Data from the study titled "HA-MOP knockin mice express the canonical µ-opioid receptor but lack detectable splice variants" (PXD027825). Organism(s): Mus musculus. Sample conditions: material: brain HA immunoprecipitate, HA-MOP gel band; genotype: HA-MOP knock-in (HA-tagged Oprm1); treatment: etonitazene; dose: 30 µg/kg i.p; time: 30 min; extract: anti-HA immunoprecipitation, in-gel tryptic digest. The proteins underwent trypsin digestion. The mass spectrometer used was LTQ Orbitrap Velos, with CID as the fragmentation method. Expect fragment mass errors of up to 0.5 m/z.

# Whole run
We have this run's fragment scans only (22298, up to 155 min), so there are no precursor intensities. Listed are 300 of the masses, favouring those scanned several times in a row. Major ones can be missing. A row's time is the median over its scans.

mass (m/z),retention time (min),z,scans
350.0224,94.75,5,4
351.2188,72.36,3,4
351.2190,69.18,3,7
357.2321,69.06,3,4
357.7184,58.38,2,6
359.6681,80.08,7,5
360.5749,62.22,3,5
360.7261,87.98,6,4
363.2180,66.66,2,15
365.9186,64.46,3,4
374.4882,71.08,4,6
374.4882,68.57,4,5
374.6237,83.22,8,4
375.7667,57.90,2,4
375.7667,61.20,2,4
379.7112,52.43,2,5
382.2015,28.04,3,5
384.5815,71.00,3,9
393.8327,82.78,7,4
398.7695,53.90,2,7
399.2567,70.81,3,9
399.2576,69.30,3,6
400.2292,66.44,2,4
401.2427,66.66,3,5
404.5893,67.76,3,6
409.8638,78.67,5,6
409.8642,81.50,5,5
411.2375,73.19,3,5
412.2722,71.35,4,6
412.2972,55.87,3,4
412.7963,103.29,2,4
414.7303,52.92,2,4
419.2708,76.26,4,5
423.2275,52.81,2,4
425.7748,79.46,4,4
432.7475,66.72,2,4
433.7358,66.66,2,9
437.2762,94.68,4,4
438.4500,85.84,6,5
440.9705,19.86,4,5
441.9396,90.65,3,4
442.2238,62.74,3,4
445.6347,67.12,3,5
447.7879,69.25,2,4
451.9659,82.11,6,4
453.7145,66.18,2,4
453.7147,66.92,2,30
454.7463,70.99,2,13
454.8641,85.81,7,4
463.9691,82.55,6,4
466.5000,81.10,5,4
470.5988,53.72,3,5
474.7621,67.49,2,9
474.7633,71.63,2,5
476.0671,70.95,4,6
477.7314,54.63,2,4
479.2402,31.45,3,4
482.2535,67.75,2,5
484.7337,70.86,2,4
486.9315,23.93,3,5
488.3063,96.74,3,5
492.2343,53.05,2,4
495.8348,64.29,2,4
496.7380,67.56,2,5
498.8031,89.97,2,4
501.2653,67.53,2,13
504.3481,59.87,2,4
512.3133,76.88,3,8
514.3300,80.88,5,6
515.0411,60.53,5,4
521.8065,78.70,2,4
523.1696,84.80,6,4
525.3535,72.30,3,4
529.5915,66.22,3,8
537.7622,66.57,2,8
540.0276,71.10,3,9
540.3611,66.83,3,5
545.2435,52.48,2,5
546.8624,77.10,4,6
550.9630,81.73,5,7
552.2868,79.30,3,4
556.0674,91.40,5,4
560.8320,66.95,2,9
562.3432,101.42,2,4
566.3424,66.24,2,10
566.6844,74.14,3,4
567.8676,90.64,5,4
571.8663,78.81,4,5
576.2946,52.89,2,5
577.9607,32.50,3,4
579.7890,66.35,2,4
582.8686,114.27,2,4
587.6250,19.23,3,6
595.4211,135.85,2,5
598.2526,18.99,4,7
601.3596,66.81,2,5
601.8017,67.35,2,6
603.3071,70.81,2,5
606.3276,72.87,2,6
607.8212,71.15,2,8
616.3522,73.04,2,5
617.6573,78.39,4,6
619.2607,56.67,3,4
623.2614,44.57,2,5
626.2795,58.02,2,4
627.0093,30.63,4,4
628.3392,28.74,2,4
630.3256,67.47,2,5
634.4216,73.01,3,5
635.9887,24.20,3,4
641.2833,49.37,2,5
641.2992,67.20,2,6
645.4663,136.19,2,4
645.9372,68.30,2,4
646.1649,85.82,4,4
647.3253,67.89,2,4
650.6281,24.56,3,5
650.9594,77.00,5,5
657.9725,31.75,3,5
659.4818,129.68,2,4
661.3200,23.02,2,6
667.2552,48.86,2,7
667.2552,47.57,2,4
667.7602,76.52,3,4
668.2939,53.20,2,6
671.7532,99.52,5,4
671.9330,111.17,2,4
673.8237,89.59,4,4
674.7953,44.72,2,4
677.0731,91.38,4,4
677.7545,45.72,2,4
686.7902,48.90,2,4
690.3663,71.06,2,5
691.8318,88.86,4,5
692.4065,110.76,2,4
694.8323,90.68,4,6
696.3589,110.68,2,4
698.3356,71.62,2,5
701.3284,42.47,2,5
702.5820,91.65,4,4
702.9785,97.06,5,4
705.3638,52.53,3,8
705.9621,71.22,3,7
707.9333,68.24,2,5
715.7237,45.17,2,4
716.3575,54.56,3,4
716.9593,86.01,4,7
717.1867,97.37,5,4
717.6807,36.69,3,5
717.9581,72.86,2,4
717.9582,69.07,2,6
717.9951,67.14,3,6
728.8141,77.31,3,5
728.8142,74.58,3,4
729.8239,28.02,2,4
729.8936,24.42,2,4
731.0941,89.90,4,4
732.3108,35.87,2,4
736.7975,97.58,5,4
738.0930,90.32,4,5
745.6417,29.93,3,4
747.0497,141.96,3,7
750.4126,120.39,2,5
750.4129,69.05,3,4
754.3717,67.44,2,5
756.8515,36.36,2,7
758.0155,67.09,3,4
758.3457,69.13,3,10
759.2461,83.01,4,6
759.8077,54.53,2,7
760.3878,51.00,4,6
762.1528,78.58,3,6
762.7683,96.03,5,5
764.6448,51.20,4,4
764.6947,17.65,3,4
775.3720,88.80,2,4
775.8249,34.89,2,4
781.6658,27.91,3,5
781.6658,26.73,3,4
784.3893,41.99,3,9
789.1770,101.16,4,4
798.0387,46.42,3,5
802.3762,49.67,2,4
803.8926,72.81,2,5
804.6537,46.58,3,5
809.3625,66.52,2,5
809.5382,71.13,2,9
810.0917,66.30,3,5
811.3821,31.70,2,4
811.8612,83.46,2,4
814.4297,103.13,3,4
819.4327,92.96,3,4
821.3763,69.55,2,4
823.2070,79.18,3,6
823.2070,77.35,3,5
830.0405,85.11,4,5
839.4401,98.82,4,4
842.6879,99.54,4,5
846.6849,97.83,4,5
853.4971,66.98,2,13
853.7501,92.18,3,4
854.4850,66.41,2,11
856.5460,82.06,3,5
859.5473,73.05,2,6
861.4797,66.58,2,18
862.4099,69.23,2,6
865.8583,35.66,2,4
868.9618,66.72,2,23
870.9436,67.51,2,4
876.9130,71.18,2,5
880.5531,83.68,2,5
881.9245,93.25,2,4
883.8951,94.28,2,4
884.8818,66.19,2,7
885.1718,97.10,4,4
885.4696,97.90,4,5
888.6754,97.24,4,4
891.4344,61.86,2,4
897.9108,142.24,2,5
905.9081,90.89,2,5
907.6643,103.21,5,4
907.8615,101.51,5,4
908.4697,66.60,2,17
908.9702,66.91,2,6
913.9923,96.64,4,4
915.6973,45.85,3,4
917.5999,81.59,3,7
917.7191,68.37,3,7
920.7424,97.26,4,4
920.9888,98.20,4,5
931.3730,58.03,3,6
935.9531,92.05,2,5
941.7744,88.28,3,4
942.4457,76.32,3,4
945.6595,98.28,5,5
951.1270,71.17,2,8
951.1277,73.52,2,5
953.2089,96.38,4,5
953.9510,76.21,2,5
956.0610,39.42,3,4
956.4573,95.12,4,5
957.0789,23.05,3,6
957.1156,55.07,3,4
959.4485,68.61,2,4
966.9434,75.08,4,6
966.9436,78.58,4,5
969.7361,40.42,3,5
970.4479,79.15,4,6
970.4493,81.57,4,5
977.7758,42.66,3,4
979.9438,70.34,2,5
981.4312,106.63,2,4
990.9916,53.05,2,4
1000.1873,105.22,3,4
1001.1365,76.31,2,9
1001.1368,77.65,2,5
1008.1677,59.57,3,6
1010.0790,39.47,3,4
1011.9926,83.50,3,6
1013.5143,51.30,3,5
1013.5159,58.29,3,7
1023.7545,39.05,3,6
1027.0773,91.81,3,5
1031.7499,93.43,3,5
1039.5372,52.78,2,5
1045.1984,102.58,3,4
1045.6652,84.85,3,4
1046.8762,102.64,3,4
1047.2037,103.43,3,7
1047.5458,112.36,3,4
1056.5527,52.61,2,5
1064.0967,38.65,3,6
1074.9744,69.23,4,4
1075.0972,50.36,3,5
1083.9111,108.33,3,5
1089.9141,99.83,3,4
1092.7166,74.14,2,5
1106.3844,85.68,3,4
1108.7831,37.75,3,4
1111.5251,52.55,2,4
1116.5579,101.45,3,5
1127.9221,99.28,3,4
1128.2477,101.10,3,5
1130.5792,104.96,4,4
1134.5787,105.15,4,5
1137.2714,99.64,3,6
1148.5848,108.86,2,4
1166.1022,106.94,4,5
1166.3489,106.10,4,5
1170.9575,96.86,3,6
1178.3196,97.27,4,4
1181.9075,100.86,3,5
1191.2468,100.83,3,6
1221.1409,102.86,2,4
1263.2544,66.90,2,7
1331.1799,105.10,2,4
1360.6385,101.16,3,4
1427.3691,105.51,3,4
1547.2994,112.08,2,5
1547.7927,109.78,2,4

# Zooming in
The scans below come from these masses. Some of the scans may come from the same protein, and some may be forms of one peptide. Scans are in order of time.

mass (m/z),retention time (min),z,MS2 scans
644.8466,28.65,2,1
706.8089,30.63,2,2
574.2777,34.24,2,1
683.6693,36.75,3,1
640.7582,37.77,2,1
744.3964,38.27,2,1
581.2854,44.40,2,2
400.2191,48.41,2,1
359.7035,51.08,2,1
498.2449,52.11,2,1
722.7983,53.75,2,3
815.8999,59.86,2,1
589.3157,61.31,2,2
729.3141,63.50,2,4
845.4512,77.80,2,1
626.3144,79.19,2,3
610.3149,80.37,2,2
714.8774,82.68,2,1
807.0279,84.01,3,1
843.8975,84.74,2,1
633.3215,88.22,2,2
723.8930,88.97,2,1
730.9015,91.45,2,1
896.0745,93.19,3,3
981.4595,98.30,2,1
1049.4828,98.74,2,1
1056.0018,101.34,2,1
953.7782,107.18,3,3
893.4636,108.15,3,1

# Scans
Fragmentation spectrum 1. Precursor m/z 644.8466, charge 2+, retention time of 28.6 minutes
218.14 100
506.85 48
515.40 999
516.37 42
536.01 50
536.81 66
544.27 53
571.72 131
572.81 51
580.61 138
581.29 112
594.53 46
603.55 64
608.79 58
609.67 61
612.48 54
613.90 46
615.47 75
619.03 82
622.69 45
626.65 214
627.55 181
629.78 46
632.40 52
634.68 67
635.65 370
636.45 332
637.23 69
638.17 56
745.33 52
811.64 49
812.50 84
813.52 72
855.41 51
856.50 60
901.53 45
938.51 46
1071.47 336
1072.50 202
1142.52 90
Proposed sequence: GSDKRPTLTDAK
Certainty: 0.99
Not ruled out: none
Fragment annotation: y2 218.14; y9²⁺ 515.40; b5 544.27; b11²⁺ 571.72; p-H2O²⁺ 635.65; y7 745.33; b8 855.41; y8 901.53; b9-H2O 938.51; b10 1071.47; b10 M+1 1072.50; b11 1142.52

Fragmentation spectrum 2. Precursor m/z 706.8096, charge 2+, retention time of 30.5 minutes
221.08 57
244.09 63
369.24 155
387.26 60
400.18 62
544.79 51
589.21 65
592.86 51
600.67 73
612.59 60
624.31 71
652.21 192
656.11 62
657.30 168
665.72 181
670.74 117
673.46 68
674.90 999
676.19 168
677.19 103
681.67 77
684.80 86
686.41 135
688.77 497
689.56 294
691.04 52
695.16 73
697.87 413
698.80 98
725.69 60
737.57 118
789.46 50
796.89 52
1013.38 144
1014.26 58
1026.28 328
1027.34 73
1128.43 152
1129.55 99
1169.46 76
Proposed sequence: M(+15.99)HDSHLSSDE(+14.02)PK
Certainty: 0.90
Not ruled out: none
Fragment annotation: y2 244.09; b6²⁺ or y3-H2O 369.24; y3 387.26; b3 400.18; y5 589.21; y6 676.19; p-H2O²⁺ 697.87; y7 789.46; y9 1013.38; y9 M+1 1014.26; b9 1026.28; b9 M+1 1027.34; y10 1128.43; y10 M+1 1129.55; b10 1169.46

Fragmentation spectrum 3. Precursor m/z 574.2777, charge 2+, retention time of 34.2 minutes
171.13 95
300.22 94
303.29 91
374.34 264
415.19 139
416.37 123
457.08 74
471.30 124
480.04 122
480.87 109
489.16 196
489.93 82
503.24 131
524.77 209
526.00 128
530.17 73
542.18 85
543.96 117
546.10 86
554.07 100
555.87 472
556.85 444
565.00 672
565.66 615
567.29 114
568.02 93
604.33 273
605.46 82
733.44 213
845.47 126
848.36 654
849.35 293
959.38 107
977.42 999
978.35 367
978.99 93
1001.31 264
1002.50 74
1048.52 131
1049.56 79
Proposed sequence: VAEDETEAGVK
Certainty: 0.99
Not ruled out: none
Fragment annotation: b2 171.13; b3 300.22; y3 303.29; y4 374.34; b4 415.19; y9²⁺ 489.16; y5 503.24; y10²⁺ 524.77; p-H2O²⁺ 565.00; y6 604.33; y6 M+1 605.46; y7 733.44; b8 845.47; y8 848.36; y8 M+1 849.35; y9 977.42; y9 M+1 978.35; b10 1001.31; b10 M+1 1002.50; y10 1048.52; y10 M+1 1049.56

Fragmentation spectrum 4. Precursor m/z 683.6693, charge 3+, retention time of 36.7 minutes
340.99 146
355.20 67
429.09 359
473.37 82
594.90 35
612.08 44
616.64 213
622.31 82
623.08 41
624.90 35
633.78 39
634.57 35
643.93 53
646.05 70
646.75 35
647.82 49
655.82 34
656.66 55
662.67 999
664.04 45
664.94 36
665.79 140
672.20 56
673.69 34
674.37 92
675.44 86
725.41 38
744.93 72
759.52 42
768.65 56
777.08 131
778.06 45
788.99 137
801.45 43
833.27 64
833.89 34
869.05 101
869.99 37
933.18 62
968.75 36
Proposed sequence: LAQALHEM(+15.99)REQ(+0.98)HDAQVR
Certainty: 0.95
Not ruled out: none
Fragment annotation: y4 473.37; y15³⁺ 622.31; y10²⁺ 643.93; b11²⁺ 662.67; y6 725.41; y12²⁺ 777.08; b13²⁺ 788.99; y14²⁺ 869.05; y15²⁺ 933.18; y16²⁺ 968.75

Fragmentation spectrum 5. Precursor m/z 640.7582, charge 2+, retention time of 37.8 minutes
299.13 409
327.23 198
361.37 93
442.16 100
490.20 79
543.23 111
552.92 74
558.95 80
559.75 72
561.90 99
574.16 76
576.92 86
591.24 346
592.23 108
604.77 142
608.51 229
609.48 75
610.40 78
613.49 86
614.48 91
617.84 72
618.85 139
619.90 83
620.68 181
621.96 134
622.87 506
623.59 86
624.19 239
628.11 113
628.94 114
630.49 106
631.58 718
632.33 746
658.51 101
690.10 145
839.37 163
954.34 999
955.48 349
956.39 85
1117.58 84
Proposed sequence: YYDTM(+15.99)TEEGR
Certainty: 0.99
Not ruled out: none
Fragment annotation: a2 299.13; b2 327.23; b3 442.16; y4 490.20; b4 543.23; y5-NH3 574.16; y5 591.24; y5 M+1 592.23; p-H2O²⁺ 631.58; b5 690.10; y7 839.37; y8 954.34; y8 M+1 955.48; y9 1117.58

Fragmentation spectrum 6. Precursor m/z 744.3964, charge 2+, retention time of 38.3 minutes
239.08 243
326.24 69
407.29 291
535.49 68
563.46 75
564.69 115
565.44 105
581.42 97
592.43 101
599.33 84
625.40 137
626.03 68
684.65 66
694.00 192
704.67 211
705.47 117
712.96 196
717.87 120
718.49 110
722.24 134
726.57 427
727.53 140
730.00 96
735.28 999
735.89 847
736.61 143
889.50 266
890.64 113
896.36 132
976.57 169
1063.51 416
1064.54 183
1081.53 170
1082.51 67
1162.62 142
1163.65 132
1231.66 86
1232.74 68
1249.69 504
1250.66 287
Proposed sequence: THSVSSPTVGKPYK
Certainty: 0.99
Not ruled out: none
Fragment annotation: b2 239.08; b3 326.24; y3 407.29; y4 535.49; y5 592.43; b6 599.33; y12²⁺ 625.40; y13²⁺ 694.00; p-H2O²⁺ 735.28; y8 889.50; y8 M+1 890.64; b9 896.36; y9 976.57; y10 1063.51; b11 1081.53; b11 M+1 1082.51; y11 1162.62; y11 M+1 1163.65; y12-H2O 1231.66; y12-H2O M+1 1232.74; y12 1249.69; y12 M+1 1250.66

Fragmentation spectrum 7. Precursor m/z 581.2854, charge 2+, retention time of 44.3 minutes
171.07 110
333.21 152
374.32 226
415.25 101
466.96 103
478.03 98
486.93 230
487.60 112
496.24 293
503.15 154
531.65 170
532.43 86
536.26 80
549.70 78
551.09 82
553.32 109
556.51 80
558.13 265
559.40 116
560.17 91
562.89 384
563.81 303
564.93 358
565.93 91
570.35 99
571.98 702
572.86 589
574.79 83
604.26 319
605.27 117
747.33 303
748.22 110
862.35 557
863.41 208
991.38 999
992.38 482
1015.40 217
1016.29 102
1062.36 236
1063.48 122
Against scan 3, this peptide measures about 14.02 Da heavier. Recurring here: that scan's b2, b4, y5 and y6. Moved by the same mass, divided by the ion's charge: scan 3's b10 to 1015.40, y7 to 747.33, y8 to 862.35, y9 to 991.38, y9²⁺ to 496.24.
Proposed sequence: VAEDE(+14.02)TEAGVK
Certainty: 0.90
Not ruled out: none
Fragment annotation: b2 171.07; y4 or y7²⁺ 374.32; b4 415.25; y9²⁺ 496.24; y5 503.15; y10²⁺ 531.65; b5 558.13; p-H2O²⁺ 571.98; y6 604.26; y6 M+1 605.27; y7 747.33; y7 M+1 748.22; y8 862.35; y8 M+1 863.41; y9 991.38; y9 M+1 992.38; b10 1015.40; b10 M+1 1016.29; y10 1062.36; y10 M+1 1063.48

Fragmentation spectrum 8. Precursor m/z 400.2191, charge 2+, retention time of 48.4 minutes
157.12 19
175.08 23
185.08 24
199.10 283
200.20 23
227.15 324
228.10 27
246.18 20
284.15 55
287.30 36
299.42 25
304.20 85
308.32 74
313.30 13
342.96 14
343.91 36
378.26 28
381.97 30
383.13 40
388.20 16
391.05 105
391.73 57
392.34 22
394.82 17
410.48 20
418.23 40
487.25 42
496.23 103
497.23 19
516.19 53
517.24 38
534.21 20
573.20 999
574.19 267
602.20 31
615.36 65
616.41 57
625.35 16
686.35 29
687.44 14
Proposed sequence: LLGPDER
Certainty: 0.95
Not ruled out: none
Fragment annotation: y1-H2O 157.12; y1 175.08; a2 199.10; b2 227.15; b3 284.15; y2 304.20; p-H2O²⁺ 391.05; b5 496.23; b5 M+1 497.23; y4 516.19; y5 573.20; y5 M+1 574.19; y6 686.35; y6 M+1 687.44

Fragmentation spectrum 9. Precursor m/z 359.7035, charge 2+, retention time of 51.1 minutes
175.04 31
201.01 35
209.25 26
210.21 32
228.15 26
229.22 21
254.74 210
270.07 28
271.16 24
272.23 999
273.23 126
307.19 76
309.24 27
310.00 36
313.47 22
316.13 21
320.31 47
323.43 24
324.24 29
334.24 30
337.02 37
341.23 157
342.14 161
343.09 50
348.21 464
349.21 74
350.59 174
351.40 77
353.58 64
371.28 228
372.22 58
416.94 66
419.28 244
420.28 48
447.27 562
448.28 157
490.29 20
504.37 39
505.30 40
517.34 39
Proposed sequence: KGGFGPR
Certainty: 0.30
Not ruled out: none
Fragment annotation: y1 175.04; y2 272.23; p-H2O²⁺ 350.59; a5 419.28; b5 447.27; b5 M+1 448.28

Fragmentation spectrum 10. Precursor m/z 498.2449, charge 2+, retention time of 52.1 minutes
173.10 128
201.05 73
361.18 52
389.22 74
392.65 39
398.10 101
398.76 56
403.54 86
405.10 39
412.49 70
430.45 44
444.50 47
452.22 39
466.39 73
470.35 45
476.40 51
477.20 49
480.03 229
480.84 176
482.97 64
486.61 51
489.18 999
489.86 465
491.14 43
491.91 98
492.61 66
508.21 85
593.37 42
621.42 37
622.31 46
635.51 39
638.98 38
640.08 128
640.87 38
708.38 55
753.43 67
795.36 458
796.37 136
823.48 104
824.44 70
Proposed sequence: SLSSLM(+15.99)GER
Certainty: 0.99
Not ruled out: none
Fragment annotation: a2 173.10; b2 201.05; y3 361.18; y7²⁺ 398.10; b5-H2O 470.35; p-H2O²⁺ 489.18; y4-NH3 491.14; y4 508.21; y5 621.42; y6 708.38; y7 795.36; y7 M+1 796.37

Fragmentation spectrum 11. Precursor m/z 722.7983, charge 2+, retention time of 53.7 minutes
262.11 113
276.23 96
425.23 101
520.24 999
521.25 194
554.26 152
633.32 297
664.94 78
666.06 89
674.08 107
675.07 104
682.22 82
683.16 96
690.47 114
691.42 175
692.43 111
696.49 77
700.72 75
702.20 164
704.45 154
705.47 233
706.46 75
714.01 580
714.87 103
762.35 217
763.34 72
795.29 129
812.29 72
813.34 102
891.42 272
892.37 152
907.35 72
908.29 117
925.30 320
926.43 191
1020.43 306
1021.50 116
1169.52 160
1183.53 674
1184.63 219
Proposed sequence: NM(+15.99)YEEEIN(+0.98)ETR
Certainty: 0.90
Not ruled out: none
Fragment annotation: b2 262.11; y2 276.23; b3 425.23; y4 520.24; y4 M+1 521.25; b4 554.26; y5 633.32; y10²⁺ 666.06; b5 683.16; p-H2O²⁺ 714.01; y6 762.35; y6 M+1 763.34; b6-NH3 795.29; b6 812.29; y7 891.42; y7 M+1 892.37; b7-H2O 907.35; b7-NH3 908.29; b7 925.30; b7 M+1 926.43; y8 1020.43; y8 M+1 1021.50; b9 1169.52; y9 1183.53; y9 M+1 1184.63

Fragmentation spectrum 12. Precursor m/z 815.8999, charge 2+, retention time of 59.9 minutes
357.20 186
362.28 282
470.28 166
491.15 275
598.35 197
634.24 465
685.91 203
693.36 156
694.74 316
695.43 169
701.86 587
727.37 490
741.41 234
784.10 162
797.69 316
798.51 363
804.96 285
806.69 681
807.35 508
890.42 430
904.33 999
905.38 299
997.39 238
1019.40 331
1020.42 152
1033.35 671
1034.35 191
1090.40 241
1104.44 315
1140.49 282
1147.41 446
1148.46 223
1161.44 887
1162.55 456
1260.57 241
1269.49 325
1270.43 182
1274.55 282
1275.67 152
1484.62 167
Proposed sequence: VEQLGAEGNVE(+14.02)ESQK
Certainty: 0.85
Not ruled out: none
Fragment annotation: b3 357.20; y3 362.28; b4 470.28; y4 491.15; b6 598.35; y5 634.24; y13²⁺ 701.86; b7 727.37; p-H2O²⁺ 806.69; y8 904.33; y8 M+1 905.38; b10 997.39; y9 1033.35; y9 M+1 1034.35; y10 1104.44; b11 1140.49; y11 1161.44; y11 M+1 1162.55; b12 1269.49; b12 M+1 1270.43; y12 1274.55; y12 M+1 1275.67; b14 1484.62

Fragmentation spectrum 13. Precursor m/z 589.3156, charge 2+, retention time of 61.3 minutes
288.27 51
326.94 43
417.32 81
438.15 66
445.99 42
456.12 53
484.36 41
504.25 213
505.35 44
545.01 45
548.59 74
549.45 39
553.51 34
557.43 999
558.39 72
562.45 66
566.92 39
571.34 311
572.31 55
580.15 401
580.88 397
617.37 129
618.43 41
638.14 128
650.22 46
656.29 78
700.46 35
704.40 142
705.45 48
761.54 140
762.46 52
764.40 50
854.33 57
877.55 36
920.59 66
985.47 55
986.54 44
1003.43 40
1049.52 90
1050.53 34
Proposed sequence: KGDIM(+15.99)TVLER
Certainty: 0.99
Not ruled out: none
Fragment annotation: y3 417.32; p-H2O²⁺ 580.15; y5 617.37; y5 M+1 618.43; b7 761.54; b7 M+1 762.46; y6 764.40; y7 877.55; b9-H2O 985.47; b9 1003.43; y9 1049.52; y9 M+1 1050.53

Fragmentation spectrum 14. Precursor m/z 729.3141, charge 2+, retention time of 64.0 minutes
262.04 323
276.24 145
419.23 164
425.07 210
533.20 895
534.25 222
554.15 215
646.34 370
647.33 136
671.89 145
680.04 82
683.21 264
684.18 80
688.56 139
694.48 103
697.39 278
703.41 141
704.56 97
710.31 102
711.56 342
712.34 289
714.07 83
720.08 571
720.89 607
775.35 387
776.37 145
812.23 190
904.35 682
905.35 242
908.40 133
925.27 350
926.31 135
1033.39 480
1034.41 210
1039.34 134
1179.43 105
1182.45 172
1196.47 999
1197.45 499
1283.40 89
Compared with scan 11, the neutral mass is about 13.03 Da heavier. Recurring here: scan 11's b2, b3, b4, b5, b6, b7 and y2. Shifted by that mass: scan 11's b9 to 1182.45, y4 to 533.20, y5 to 646.34, y6 to 775.35, y7 to 904.35.
Proposed sequence: NM(+15.99)YEEEINE(+14.02)TR
Certainty: 0.90
Not ruled out: none
Fragment annotation: b2 262.04; y2 276.24; y3 419.23; b3 425.07; y4 533.20; y4 M+1 534.25; b4 554.15; y5 646.34; y5 M+1 647.33; b5 683.21; b5 M+1 684.18; p-H2O²⁺ 720.08; y6 775.35; y6 M+1 776.37; b6 812.23; y7 904.35; y7 M+1 905.35; b7 925.27; b7 M+1 926.31; y8 1033.39; y8 M+1 1034.41; b8 1039.34; y9-NH3 1179.43; b9 1182.45; y9 1196.47; y9 M+1 1197.45; b10 1283.40

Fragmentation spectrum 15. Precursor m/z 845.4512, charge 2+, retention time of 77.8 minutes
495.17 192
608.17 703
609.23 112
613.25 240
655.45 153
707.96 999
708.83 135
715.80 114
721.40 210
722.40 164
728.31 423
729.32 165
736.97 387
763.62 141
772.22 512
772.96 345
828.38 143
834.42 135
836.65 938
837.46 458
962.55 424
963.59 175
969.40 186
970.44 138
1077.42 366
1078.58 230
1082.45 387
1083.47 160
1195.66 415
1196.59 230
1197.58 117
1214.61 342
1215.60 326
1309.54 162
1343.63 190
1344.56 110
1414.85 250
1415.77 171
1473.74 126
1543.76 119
Proposed sequence: FKAEHDQLLLNYAK
Certainty: 0.99
Not ruled out: none
Fragment annotation: y4 495.17; y5 or y10²⁺ 608.17; b5 613.25; b11²⁺ 655.45; y12²⁺ 707.96; y6 721.40; b6 728.31; b6 M+1 729.32; b12²⁺ 736.97; y13²⁺ or b13²⁺ 772.22; a7 828.38; y7 834.42; p-H2O²⁺ 836.65; y8 962.55; y8 M+1 963.59; b8 969.40; b8 M+1 970.44; y9 1077.42; y9 M+1 1078.58; b9 1082.45; b9 M+1 1083.47; b10 1195.66; y10 1214.61; y10 M+1 1215.60; b11 1309.54; y11 1343.63; y11 M+1 1344.56; y12 1414.85; y12 M+1 1415.77; b13 1543.76

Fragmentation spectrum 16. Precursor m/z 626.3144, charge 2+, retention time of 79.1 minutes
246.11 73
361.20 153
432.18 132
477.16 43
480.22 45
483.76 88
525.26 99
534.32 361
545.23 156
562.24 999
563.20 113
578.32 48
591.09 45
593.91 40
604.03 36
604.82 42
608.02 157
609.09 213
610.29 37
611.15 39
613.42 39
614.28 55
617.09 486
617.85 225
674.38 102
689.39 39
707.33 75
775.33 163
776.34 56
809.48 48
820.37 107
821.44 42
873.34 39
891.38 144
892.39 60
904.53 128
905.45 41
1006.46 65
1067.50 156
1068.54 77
Proposed sequence: ALYETELADAR
Certainty: 0.99
Not ruled out: none
Fragment annotation: y2 246.11; y3 361.20; y4 432.18; b4 477.16; y9-H2O²⁺ 525.26; y9²⁺ 534.32; y5 545.23; b5 578.32; p-H2O²⁺ 617.09; y6 674.38; b6-H2O 689.39; b6 707.33; y7 775.33; y7 M+1 776.34; b7 820.37; b7 M+1 821.44; b8-H2O 873.34; b8 891.38; b8 M+1 892.39; y8 904.53; y8 M+1 905.45; b9 1006.46; y9 1067.50; y9 M+1 1068.54

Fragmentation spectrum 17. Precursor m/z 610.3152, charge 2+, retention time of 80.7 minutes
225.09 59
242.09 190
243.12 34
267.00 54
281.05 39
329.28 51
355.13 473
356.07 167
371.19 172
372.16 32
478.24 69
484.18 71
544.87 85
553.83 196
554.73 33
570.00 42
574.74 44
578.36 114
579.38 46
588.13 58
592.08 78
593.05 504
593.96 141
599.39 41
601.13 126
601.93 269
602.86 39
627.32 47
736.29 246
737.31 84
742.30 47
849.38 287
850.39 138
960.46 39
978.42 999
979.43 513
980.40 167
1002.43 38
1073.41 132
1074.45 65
Proposed sequence: IQELE(+14.02)DM(+15.99)LAK
Certainty: 0.90
Not ruled out: none
Fragment annotation: b2-NH3 225.09; b2 242.09; b3 371.19; b3 M+1 372.16; y4 478.24; b4 484.18; y9-H2O²⁺ 544.87; y9²⁺ 553.83; y5 593.05; y5 M+1 593.96; p-H2O²⁺ 601.13; b5 627.32; y6 736.29; y6 M+1 737.31; b6 742.30; y7 849.38; y7 M+1 850.39; y8-H2O 960.46; y8 978.42; y8 M+1 979.43; b8 1002.43; b9 1073.41; b9 M+1 1074.45

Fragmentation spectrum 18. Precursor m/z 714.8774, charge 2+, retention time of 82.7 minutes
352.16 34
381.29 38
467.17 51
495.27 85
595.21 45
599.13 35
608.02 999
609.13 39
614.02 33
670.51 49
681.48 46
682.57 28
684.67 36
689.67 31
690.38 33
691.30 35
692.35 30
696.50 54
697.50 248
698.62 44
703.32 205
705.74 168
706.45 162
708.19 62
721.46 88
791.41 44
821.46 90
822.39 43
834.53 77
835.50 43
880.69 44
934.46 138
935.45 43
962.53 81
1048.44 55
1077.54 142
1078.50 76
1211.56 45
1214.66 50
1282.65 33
Against scan 15, the neutral mass is about 261.15 Da lighter. The peaks in common include scan 15's y4, y6, y7, y8, y9 and y10. Shifted by that mass: that scan's b5 to 352.16 (b3 here), b6 to 467.17 (b4 here), b8 to 708.19 (b6 here), b9 to 821.46 (b7 here), b10 to 934.46 (b8 here).
Proposed sequence: AE(+14.02)HDQLLLNYAK
Certainty: 0.85
Not ruled out: none
Fragment annotation: b3 352.16; y3 381.29; b4 467.17; y4 495.27; b5 595.21; y10²⁺ 608.02; b6-H2O 690.38; b6-NH3 691.30; y6-H2O 703.32; p-H2O²⁺ 705.74; b6 708.19; y6 721.46; b7 821.46; b7 M+1 822.39; y7 834.53; y7 M+1 835.50; b8 934.46; b8 M+1 935.45; y8 962.53; b9 1048.44; y9 1077.54; y9 M+1 1078.50; b10 1211.56; y10 1214.66; b11 1282.65

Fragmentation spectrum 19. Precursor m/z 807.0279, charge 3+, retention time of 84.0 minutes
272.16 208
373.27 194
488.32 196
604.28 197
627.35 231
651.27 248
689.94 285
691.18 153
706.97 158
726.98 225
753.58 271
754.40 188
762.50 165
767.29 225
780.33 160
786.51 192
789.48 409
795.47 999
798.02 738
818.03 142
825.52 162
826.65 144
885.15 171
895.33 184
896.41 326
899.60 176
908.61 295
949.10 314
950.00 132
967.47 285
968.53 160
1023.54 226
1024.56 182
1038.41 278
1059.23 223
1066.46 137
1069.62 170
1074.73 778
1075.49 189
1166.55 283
Proposed sequence: VGQGYVYEAAQTEQDEYDTPR
Certainty: 0.99
Not ruled out: none
Fragment annotation: y2 272.16; y3 373.27; y4 488.32; b6 604.28; y10²⁺ 627.35; y5 651.27; b13-H2O²⁺ 689.94; y12²⁺ 726.98; y13²⁺ 762.50; b7 767.29; y6 780.33; y14-H2O²⁺ 818.03; b16²⁺ 885.15; y7 895.33; b8 896.41; y15²⁺ 908.61; y16-H2O²⁺ 949.10; b9 967.47; b9 M+1 968.53; y8 1023.54; y8 M+1 1024.56; b10 1038.41; b19²⁺ 1074.73; b11 1166.55

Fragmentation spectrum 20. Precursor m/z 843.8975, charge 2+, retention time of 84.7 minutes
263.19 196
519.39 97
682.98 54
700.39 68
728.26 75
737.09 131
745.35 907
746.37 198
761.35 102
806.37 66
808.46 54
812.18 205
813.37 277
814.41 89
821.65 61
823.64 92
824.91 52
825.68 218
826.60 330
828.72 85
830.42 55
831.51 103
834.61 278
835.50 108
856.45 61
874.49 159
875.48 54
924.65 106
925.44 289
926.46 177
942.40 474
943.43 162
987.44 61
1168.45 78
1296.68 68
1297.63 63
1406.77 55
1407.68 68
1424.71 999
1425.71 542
Proposed sequence: DVELNELEPEKQPM(+15.99)
Certainty: 0.99
Not ruled out: none
Fragment annotation: y2 263.19; y4 519.39; b6 700.39; y12²⁺ 737.09; y6 745.35; y6 M+1 746.37; b13²⁺ 761.35; b7 813.37; b7 M+1 814.41; p-H2O²⁺ 834.61; y7-H2O 856.45; y7 874.49; y7 M+1 875.48; b8-NH3 925.44; b8-NH3 M+1 926.46; b8 942.40; b8 M+1 943.43; y8 987.44; b10 1168.45; b11 1296.68; b11 M+1 1297.63; b12-H2O 1406.77; b12-NH3 1407.68; b12 1424.71; b12 M+1 1425.71

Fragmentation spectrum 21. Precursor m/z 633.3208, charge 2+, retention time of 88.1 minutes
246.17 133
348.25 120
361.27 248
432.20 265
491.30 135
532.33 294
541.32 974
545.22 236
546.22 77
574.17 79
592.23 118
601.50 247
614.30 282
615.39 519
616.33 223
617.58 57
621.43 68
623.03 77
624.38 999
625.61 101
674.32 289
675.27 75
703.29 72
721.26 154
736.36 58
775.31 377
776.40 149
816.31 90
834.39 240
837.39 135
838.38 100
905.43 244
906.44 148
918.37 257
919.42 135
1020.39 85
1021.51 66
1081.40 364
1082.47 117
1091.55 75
Compared with scan 16, this peptide measures about 14.01 Da heavier. Recurring here: that scan's y2, y3, y4, y5, y6 and y7. Shifted by that mass: that scan's b4 to 491.30, b5 to 592.23, b6 to 721.26, b7 to 834.39, b8 to 905.43.
Proposed sequence: ALYE(+14.02)TELADAR
Certainty: 0.90
Not ruled out: none
Fragment annotation: y2 246.17; b3 348.25; y3 361.27; y4 432.20; b4 491.30; y9-H2O²⁺ 532.33; y9²⁺ 541.32; y5 545.22; y5 M+1 546.22; b5-H2O 574.17; b5 592.23; p-H2O²⁺ 624.38; y6 674.32; y6 M+1 675.27; b6-H2O 703.29; b6 721.26; y7 775.31; y7 M+1 776.40; b7-H2O 816.31; b7 834.39; b8 905.43; b8 M+1 906.44; y8 918.37; y8 M+1 919.42; b9 1020.39; b9 M+1 1021.51; y9 1081.40; y9 M+1 1082.47; b10 1091.55

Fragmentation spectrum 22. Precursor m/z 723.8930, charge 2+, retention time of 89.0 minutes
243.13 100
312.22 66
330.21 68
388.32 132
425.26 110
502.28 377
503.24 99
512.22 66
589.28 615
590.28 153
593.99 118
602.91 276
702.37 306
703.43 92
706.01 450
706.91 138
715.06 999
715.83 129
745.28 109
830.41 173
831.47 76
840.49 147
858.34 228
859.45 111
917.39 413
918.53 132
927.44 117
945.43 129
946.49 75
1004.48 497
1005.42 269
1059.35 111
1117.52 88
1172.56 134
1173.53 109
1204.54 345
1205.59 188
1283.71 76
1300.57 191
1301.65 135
Proposed sequence: IESLSSQLSNLQK
Certainty: 0.99
Not ruled out: none
Fragment annotation: b2 243.13; b3-H2O 312.22; b3 330.21; y3 388.32; b4-H2O 425.26; y4 502.28; y4 M+1 503.24; b5-H2O 512.22; y5 589.28; y5 M+1 590.28; y11-H2O²⁺ 593.99; y11²⁺ 602.91; y6 702.37; y6 M+1 703.43; p-H2O²⁺ 715.06; b7 745.28; y7 830.41; y7 M+1 831.47; b8 858.34; b8 M+1 859.45; y8 917.39; y8 M+1 918.53; b9-H2O 927.44; b9 945.43; b9 M+1 946.49; y9 1004.48; y9 M+1 1005.42; b10 1059.35; y10 1117.52; b11 1172.56; b11 M+1 1173.53; y11 1204.54; y11 M+1 1205.59; b12-NH3 1283.71; b12 1300.57; b12 M+1 1301.65

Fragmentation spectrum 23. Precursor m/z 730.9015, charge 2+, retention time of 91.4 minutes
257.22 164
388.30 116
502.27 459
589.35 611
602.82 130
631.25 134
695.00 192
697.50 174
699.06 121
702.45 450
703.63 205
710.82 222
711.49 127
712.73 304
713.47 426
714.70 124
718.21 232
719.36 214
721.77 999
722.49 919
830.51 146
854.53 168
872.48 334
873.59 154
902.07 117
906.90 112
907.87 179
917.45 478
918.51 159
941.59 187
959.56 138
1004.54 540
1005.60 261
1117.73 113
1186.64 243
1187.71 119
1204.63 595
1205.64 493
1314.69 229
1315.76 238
Against scan 22, the neutral mass is about 14.02 Da heavier. The peaks in common include that scan's y5, y6, y7, y8, y9, y10, y11 and y11²⁺. Moved by the same mass: that scan's b2 to 257.22, b8 to 872.48, b9 to 959.56, b11 to 1186.64, b12 to 1314.69.
Proposed sequence: IE(+14.02)SLSSQLSNLQK
Certainty: 0.85
Not ruled out: none
Fragment annotation: b2 257.22; y3 388.30; y4 502.27; y5 589.35; y11²⁺ 602.82; b6 631.25; y6 702.45; y6 M+1 703.63; p-H2O²⁺ 721.77; y7 830.51; b8-H2O 854.53; b8 872.48; b8 M+1 873.59; y8 917.45; y8 M+1 918.51; b9-H2O 941.59; b9 959.56; y9 1004.54; y9 M+1 1005.60; y10 1117.73; b11 1186.64; b11 M+1 1187.71; y11 1204.63; y11 M+1 1205.64; b12 1314.69; b12 M+1 1315.76

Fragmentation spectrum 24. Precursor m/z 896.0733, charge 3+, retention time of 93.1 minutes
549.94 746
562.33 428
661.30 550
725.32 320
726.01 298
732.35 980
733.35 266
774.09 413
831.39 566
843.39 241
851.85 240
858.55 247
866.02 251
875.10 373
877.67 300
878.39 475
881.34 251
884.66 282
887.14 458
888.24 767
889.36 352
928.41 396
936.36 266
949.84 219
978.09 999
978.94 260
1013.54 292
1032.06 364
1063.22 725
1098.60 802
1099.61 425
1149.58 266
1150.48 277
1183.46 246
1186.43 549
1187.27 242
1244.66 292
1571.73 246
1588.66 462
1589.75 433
Proposed sequence: no reliable match

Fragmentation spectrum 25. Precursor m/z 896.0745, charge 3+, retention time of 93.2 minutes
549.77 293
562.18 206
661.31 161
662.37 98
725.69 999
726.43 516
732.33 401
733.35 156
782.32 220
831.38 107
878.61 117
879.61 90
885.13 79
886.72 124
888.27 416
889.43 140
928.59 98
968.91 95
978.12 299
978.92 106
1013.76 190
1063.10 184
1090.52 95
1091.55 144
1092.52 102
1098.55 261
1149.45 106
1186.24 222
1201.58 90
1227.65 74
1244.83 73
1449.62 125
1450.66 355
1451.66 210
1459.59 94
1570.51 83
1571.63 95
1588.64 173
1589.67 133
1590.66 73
Proposed sequence: TTIPEEEEEE(+14.02)EEEPIGVAVEEER
Certainty: 0.10
Not ruled out: TTIPEEEEE(+14.02)EEEEPIGVAVEEER, 0.10; TTIPEEEE(+14.02)EEEEEPIGVAVEEER, 0.05
Same sequence; the site is what is uncertain.
Fragment annotation under the best match: y10²⁺ 549.77; y4 562.18; y5 661.31; y6 732.33; y6 M+1 733.35; b7-H2O 782.32; y7 831.38; y8 888.27; y8 M+1 889.43; b16²⁺ 928.59; b17-H2O²⁺ 968.91; b17²⁺ 978.12; b18²⁺ 1013.76; b19²⁺ 1063.10; y10 1098.55; y20²⁺ 1186.24; b10 1201.58; y11 1227.65; b12 1459.59; b13 1588.64; b13 M+1 1589.67

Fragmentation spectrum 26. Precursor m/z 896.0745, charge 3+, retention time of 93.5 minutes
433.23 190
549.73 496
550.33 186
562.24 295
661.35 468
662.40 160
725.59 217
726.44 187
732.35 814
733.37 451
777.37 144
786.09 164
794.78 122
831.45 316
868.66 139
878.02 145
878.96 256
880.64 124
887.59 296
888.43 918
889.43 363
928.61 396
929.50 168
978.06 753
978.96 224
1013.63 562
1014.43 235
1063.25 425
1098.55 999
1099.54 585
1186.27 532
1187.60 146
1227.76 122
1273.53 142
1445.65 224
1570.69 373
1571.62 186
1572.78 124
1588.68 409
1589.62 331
Proposed sequence: TTIPEEEEEEEEE(+14.02)PIGVAVEEER
Certainty: 0.30
Not ruled out: TTIPEEEEEEE(+14.02)EEPIGVAVEEER, 0.20; TTIPEEEEEEEE(+14.02)EPIGVAVEEER, 0.20; TTIPEEEEE(+14.02)EEEEPIGVAVEEER, 0.05
Same sequence; the site is what is uncertain.
Fragment annotation under the best match: y3 433.23; y10²⁺ 549.73; y4 562.24; y5 661.35; y5 M+1 662.40; y6 732.35; y6 M+1 733.37; b13-H2O²⁺ 786.09; b13²⁺ 794.78; y7 831.45; y8 888.43; y8 M+1 889.43; b16²⁺ 928.61; b17²⁺ 978.06; b18²⁺ 1013.63; b19²⁺ 1063.25; y10 1098.55; y10 M+1 1099.54; y20²⁺ 1186.27; b10 1187.60; b12 1445.65; b13-H2O 1570.69; b13-H2O M+1 1571.62; b13 1588.68; b13 M+1 1589.62

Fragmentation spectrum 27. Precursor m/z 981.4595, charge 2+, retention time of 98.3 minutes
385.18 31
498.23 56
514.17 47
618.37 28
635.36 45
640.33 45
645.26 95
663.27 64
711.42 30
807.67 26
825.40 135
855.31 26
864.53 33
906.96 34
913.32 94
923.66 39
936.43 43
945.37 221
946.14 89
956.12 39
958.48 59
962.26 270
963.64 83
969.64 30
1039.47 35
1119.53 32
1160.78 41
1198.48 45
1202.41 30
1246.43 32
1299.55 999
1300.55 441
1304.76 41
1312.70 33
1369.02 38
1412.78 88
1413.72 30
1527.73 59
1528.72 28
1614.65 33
Proposed sequence: FSLSDLPYDVNASGGYEK
Certainty: 0.99
Not ruled out: none
Fragment annotation: a6 635.36; y6 640.33; b6-H2O 645.26; b6 663.27; y7 711.42; y8 825.40; y16²⁺ 864.53; b8 923.66; y10 1039.47; b10-H2O 1119.53; y11 1202.41; y12 1299.55; y12 M+1 1300.55; b12-H2O 1304.76; y13 1412.78; y13 M+1 1413.72; y14 1527.73; y14 M+1 1528.72; y15 1614.65

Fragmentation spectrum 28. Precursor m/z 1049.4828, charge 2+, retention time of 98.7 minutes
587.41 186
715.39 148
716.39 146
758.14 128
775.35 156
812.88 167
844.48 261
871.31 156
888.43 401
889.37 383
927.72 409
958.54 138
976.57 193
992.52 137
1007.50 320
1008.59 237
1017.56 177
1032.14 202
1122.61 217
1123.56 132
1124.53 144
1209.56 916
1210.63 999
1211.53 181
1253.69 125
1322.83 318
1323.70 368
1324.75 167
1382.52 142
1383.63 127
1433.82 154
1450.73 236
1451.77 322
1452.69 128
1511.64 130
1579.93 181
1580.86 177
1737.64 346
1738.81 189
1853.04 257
Proposed sequence: DQM(+15.99)QQQLSDYEQ(+0.98)LLDVK
Certainty: 0.25
Not ruled out: DQM(+15.99)QQ(+0.98)QLSDYEQLLDVK, 0.20; DQM(+15.99)QQQ(+0.98)LSDYEQLLDVK, 0.15; DQM(+15.99)Q(+0.98)QQLSDYEQLLDVK, 0.05
Same sequence; the site is what is uncertain.
Fragment annotation under the best match: y5 587.41; b6 775.35; b7-NH3 871.31; b7 888.43; y8 1008.59; y9 1123.56; y10 1210.63; y10 M+1 1211.53; b10 1253.69; y11 1323.70; y11 M+1 1324.75; b11 1382.52; b11 M+1 1383.63; y12-H2O 1433.82; y12 1451.77; y12 M+1 1452.69; b12 1511.64; y13 1579.93; y13 M+1 1580.86; b14 1737.64; b14 M+1 1738.81

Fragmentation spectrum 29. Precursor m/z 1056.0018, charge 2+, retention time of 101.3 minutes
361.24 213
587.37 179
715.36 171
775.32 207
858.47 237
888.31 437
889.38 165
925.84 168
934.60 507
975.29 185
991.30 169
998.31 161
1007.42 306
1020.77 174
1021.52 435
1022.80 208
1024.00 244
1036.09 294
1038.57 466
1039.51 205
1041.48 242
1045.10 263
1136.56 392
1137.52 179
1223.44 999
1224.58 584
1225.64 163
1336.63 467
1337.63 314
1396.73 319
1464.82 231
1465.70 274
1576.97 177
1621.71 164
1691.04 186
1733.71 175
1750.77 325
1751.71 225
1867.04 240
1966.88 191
Proposed sequence: DQM(+15.99)QQQLSDYE(+14.02)QLLDVK
Certainty: 0.90
Not ruled out: none
Fragment annotation: y3 361.24; y5 587.37; y6 715.36; b6 775.32; y7 858.47; b7 888.31; b7 M+1 889.38; y15²⁺ 934.60; b8 975.29; y8 1021.52; y9 1136.56; y9 M+1 1137.52; y10 1223.44; y10 M+1 1224.58; y11 1336.63; y11 M+1 1337.63; b11 1396.73; y12 1464.82; b14-NH3 1733.71; b14 1750.77; b14 M+1 1751.71

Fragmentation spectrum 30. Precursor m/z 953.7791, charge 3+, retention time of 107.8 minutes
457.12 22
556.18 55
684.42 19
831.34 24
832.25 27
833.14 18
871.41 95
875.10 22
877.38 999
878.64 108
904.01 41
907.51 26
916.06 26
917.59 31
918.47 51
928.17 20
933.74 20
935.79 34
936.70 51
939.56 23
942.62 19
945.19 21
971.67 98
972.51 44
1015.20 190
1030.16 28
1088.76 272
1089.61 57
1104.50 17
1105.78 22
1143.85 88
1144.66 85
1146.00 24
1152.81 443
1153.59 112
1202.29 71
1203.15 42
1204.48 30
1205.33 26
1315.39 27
Proposed sequence: no confident match

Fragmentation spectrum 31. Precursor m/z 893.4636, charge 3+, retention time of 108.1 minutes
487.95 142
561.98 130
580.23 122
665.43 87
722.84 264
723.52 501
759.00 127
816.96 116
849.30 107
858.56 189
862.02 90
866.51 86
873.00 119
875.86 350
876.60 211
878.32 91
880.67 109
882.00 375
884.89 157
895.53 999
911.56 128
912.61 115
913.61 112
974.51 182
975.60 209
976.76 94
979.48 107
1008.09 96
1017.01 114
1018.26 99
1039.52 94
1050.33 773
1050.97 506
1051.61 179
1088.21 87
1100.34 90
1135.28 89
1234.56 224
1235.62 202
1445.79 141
Proposed sequence: ESTYVPASNVSVPLLM(+15.99)PLVTLM(+15.99)ER
Certainty: 0.60
Not ruled out: none
Fragment annotation: y8²⁺ 487.95; b5 580.23; y5 665.43; y12²⁺ or b14²⁺ 722.84; y8 974.51; y19²⁺ 1050.33; y10 or b12 1234.56

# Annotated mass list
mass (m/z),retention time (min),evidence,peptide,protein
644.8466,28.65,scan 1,GSDKRPTLTDAK,Dgkb
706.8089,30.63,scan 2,M(+15.99)HDSHLSSDE(+14.02)PK,Slc1a2
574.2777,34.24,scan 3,VAEDETEAGVK,Slc3a2
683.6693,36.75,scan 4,LAQALHEM(+15.99)REQ(+0.98)HDAQVR,Lmnb1
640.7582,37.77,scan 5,YYDTM(+15.99)TEEGR,Slc24a2
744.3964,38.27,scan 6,THSVSSPTVGKPYK,Ikzf4
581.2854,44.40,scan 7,VAEDE(+14.02)TEAGVK,Slc3a2
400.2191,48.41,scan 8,LLGPDER,Ikzf4
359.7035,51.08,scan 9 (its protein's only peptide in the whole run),KGGFGPR (only a guess),"Pum1, if the peptide is right (rests on one peptide)"
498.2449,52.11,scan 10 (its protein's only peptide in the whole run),SLSSLM(+15.99)GER,Slc2a13 (rests on one peptide)
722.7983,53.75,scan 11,NM(+15.99)YEEEIN(+0.98)ETR,Lmnb1
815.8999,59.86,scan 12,VEQLGAEGNVE(+14.02)ESQK,Luc7l2
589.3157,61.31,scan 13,KGDIM(+15.99)TVLER,Bcar1
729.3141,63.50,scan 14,NM(+15.99)YEEEINE(+14.02)TR,Lmnb1
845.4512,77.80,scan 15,FKAEHDQLLLNYAK,Lmnb1
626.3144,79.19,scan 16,ALYETELADAR,Lmnb1
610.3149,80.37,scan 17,IQELE(+14.02)DM(+15.99)LAK,Lmnb1
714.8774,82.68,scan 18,AE(+14.02)HDQLLLNYAK,Lmnb1
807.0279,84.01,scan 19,VGQGYVYEAAQTEQDEYDTPR,Bcar1
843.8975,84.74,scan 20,DVELNELEPEKQPM(+15.99),Slc3a2
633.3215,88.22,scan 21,ALYE(+14.02)TELADAR,Lmnb1
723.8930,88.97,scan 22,IESLSSQLSNLQK,Lmnb1
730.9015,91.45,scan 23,IE(+14.02)SLSSQLSNLQK,Lmnb1
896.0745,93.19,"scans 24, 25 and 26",TTIPEEEEEEEEE(+14.02)PIGVAVEEER (only a guess),"Lmnb1, if the peptide is right"
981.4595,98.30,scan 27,FSLSDLPYDVNASGGYEK,Ikzf4
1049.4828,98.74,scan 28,DQM(+15.99)QQQLSDYEQ(+0.98)LLDVK (only a guess),"Lmnb1, if the peptide is right"
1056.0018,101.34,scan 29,DQM(+15.99)QQQLSDYE(+14.02)QLLDVK,Lmnb1
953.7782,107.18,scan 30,unknown,-
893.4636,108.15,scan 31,ESTYVPASNVSVPLLM(+15.99)PLVTLM(+15.99)ER (uncertain),"Bcar3, if the peptide is right"

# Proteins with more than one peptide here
- Scans 3, 7 and 20: 2 peptides of Amino acid transporter heavy chain SLC3A2 (Slc3a2, P10852). These scans cover residues 11-24 and 43-53 of its 526 residues.
- Scans 4, 11, 14, 15, 16, 17, 18, 21, 22, 23 and 29: 8 peptides of Lamin-B1 (Lmnb1, P14733). These scans cover residues 81-91, 111-124, 211-221, 243-259, 301-313, 322-331 and 352-368 of its 588 residues. Scans 25, 26 and 28 may belong here too.
- Scans 6, 8 and 27: 3 peptides of Zinc finger protein Eos (Ikzf4, Q8C208). These scans cover residues 112-118, 236-249 and 339-356 of its 586 residues.
- Scans 13 and 19: 2 peptides of Breast cancer anti-estrogen resistance protein 1 (Bcar1, Q61140). These scans cover residues 26-35 and 222-242 of its 874 residues.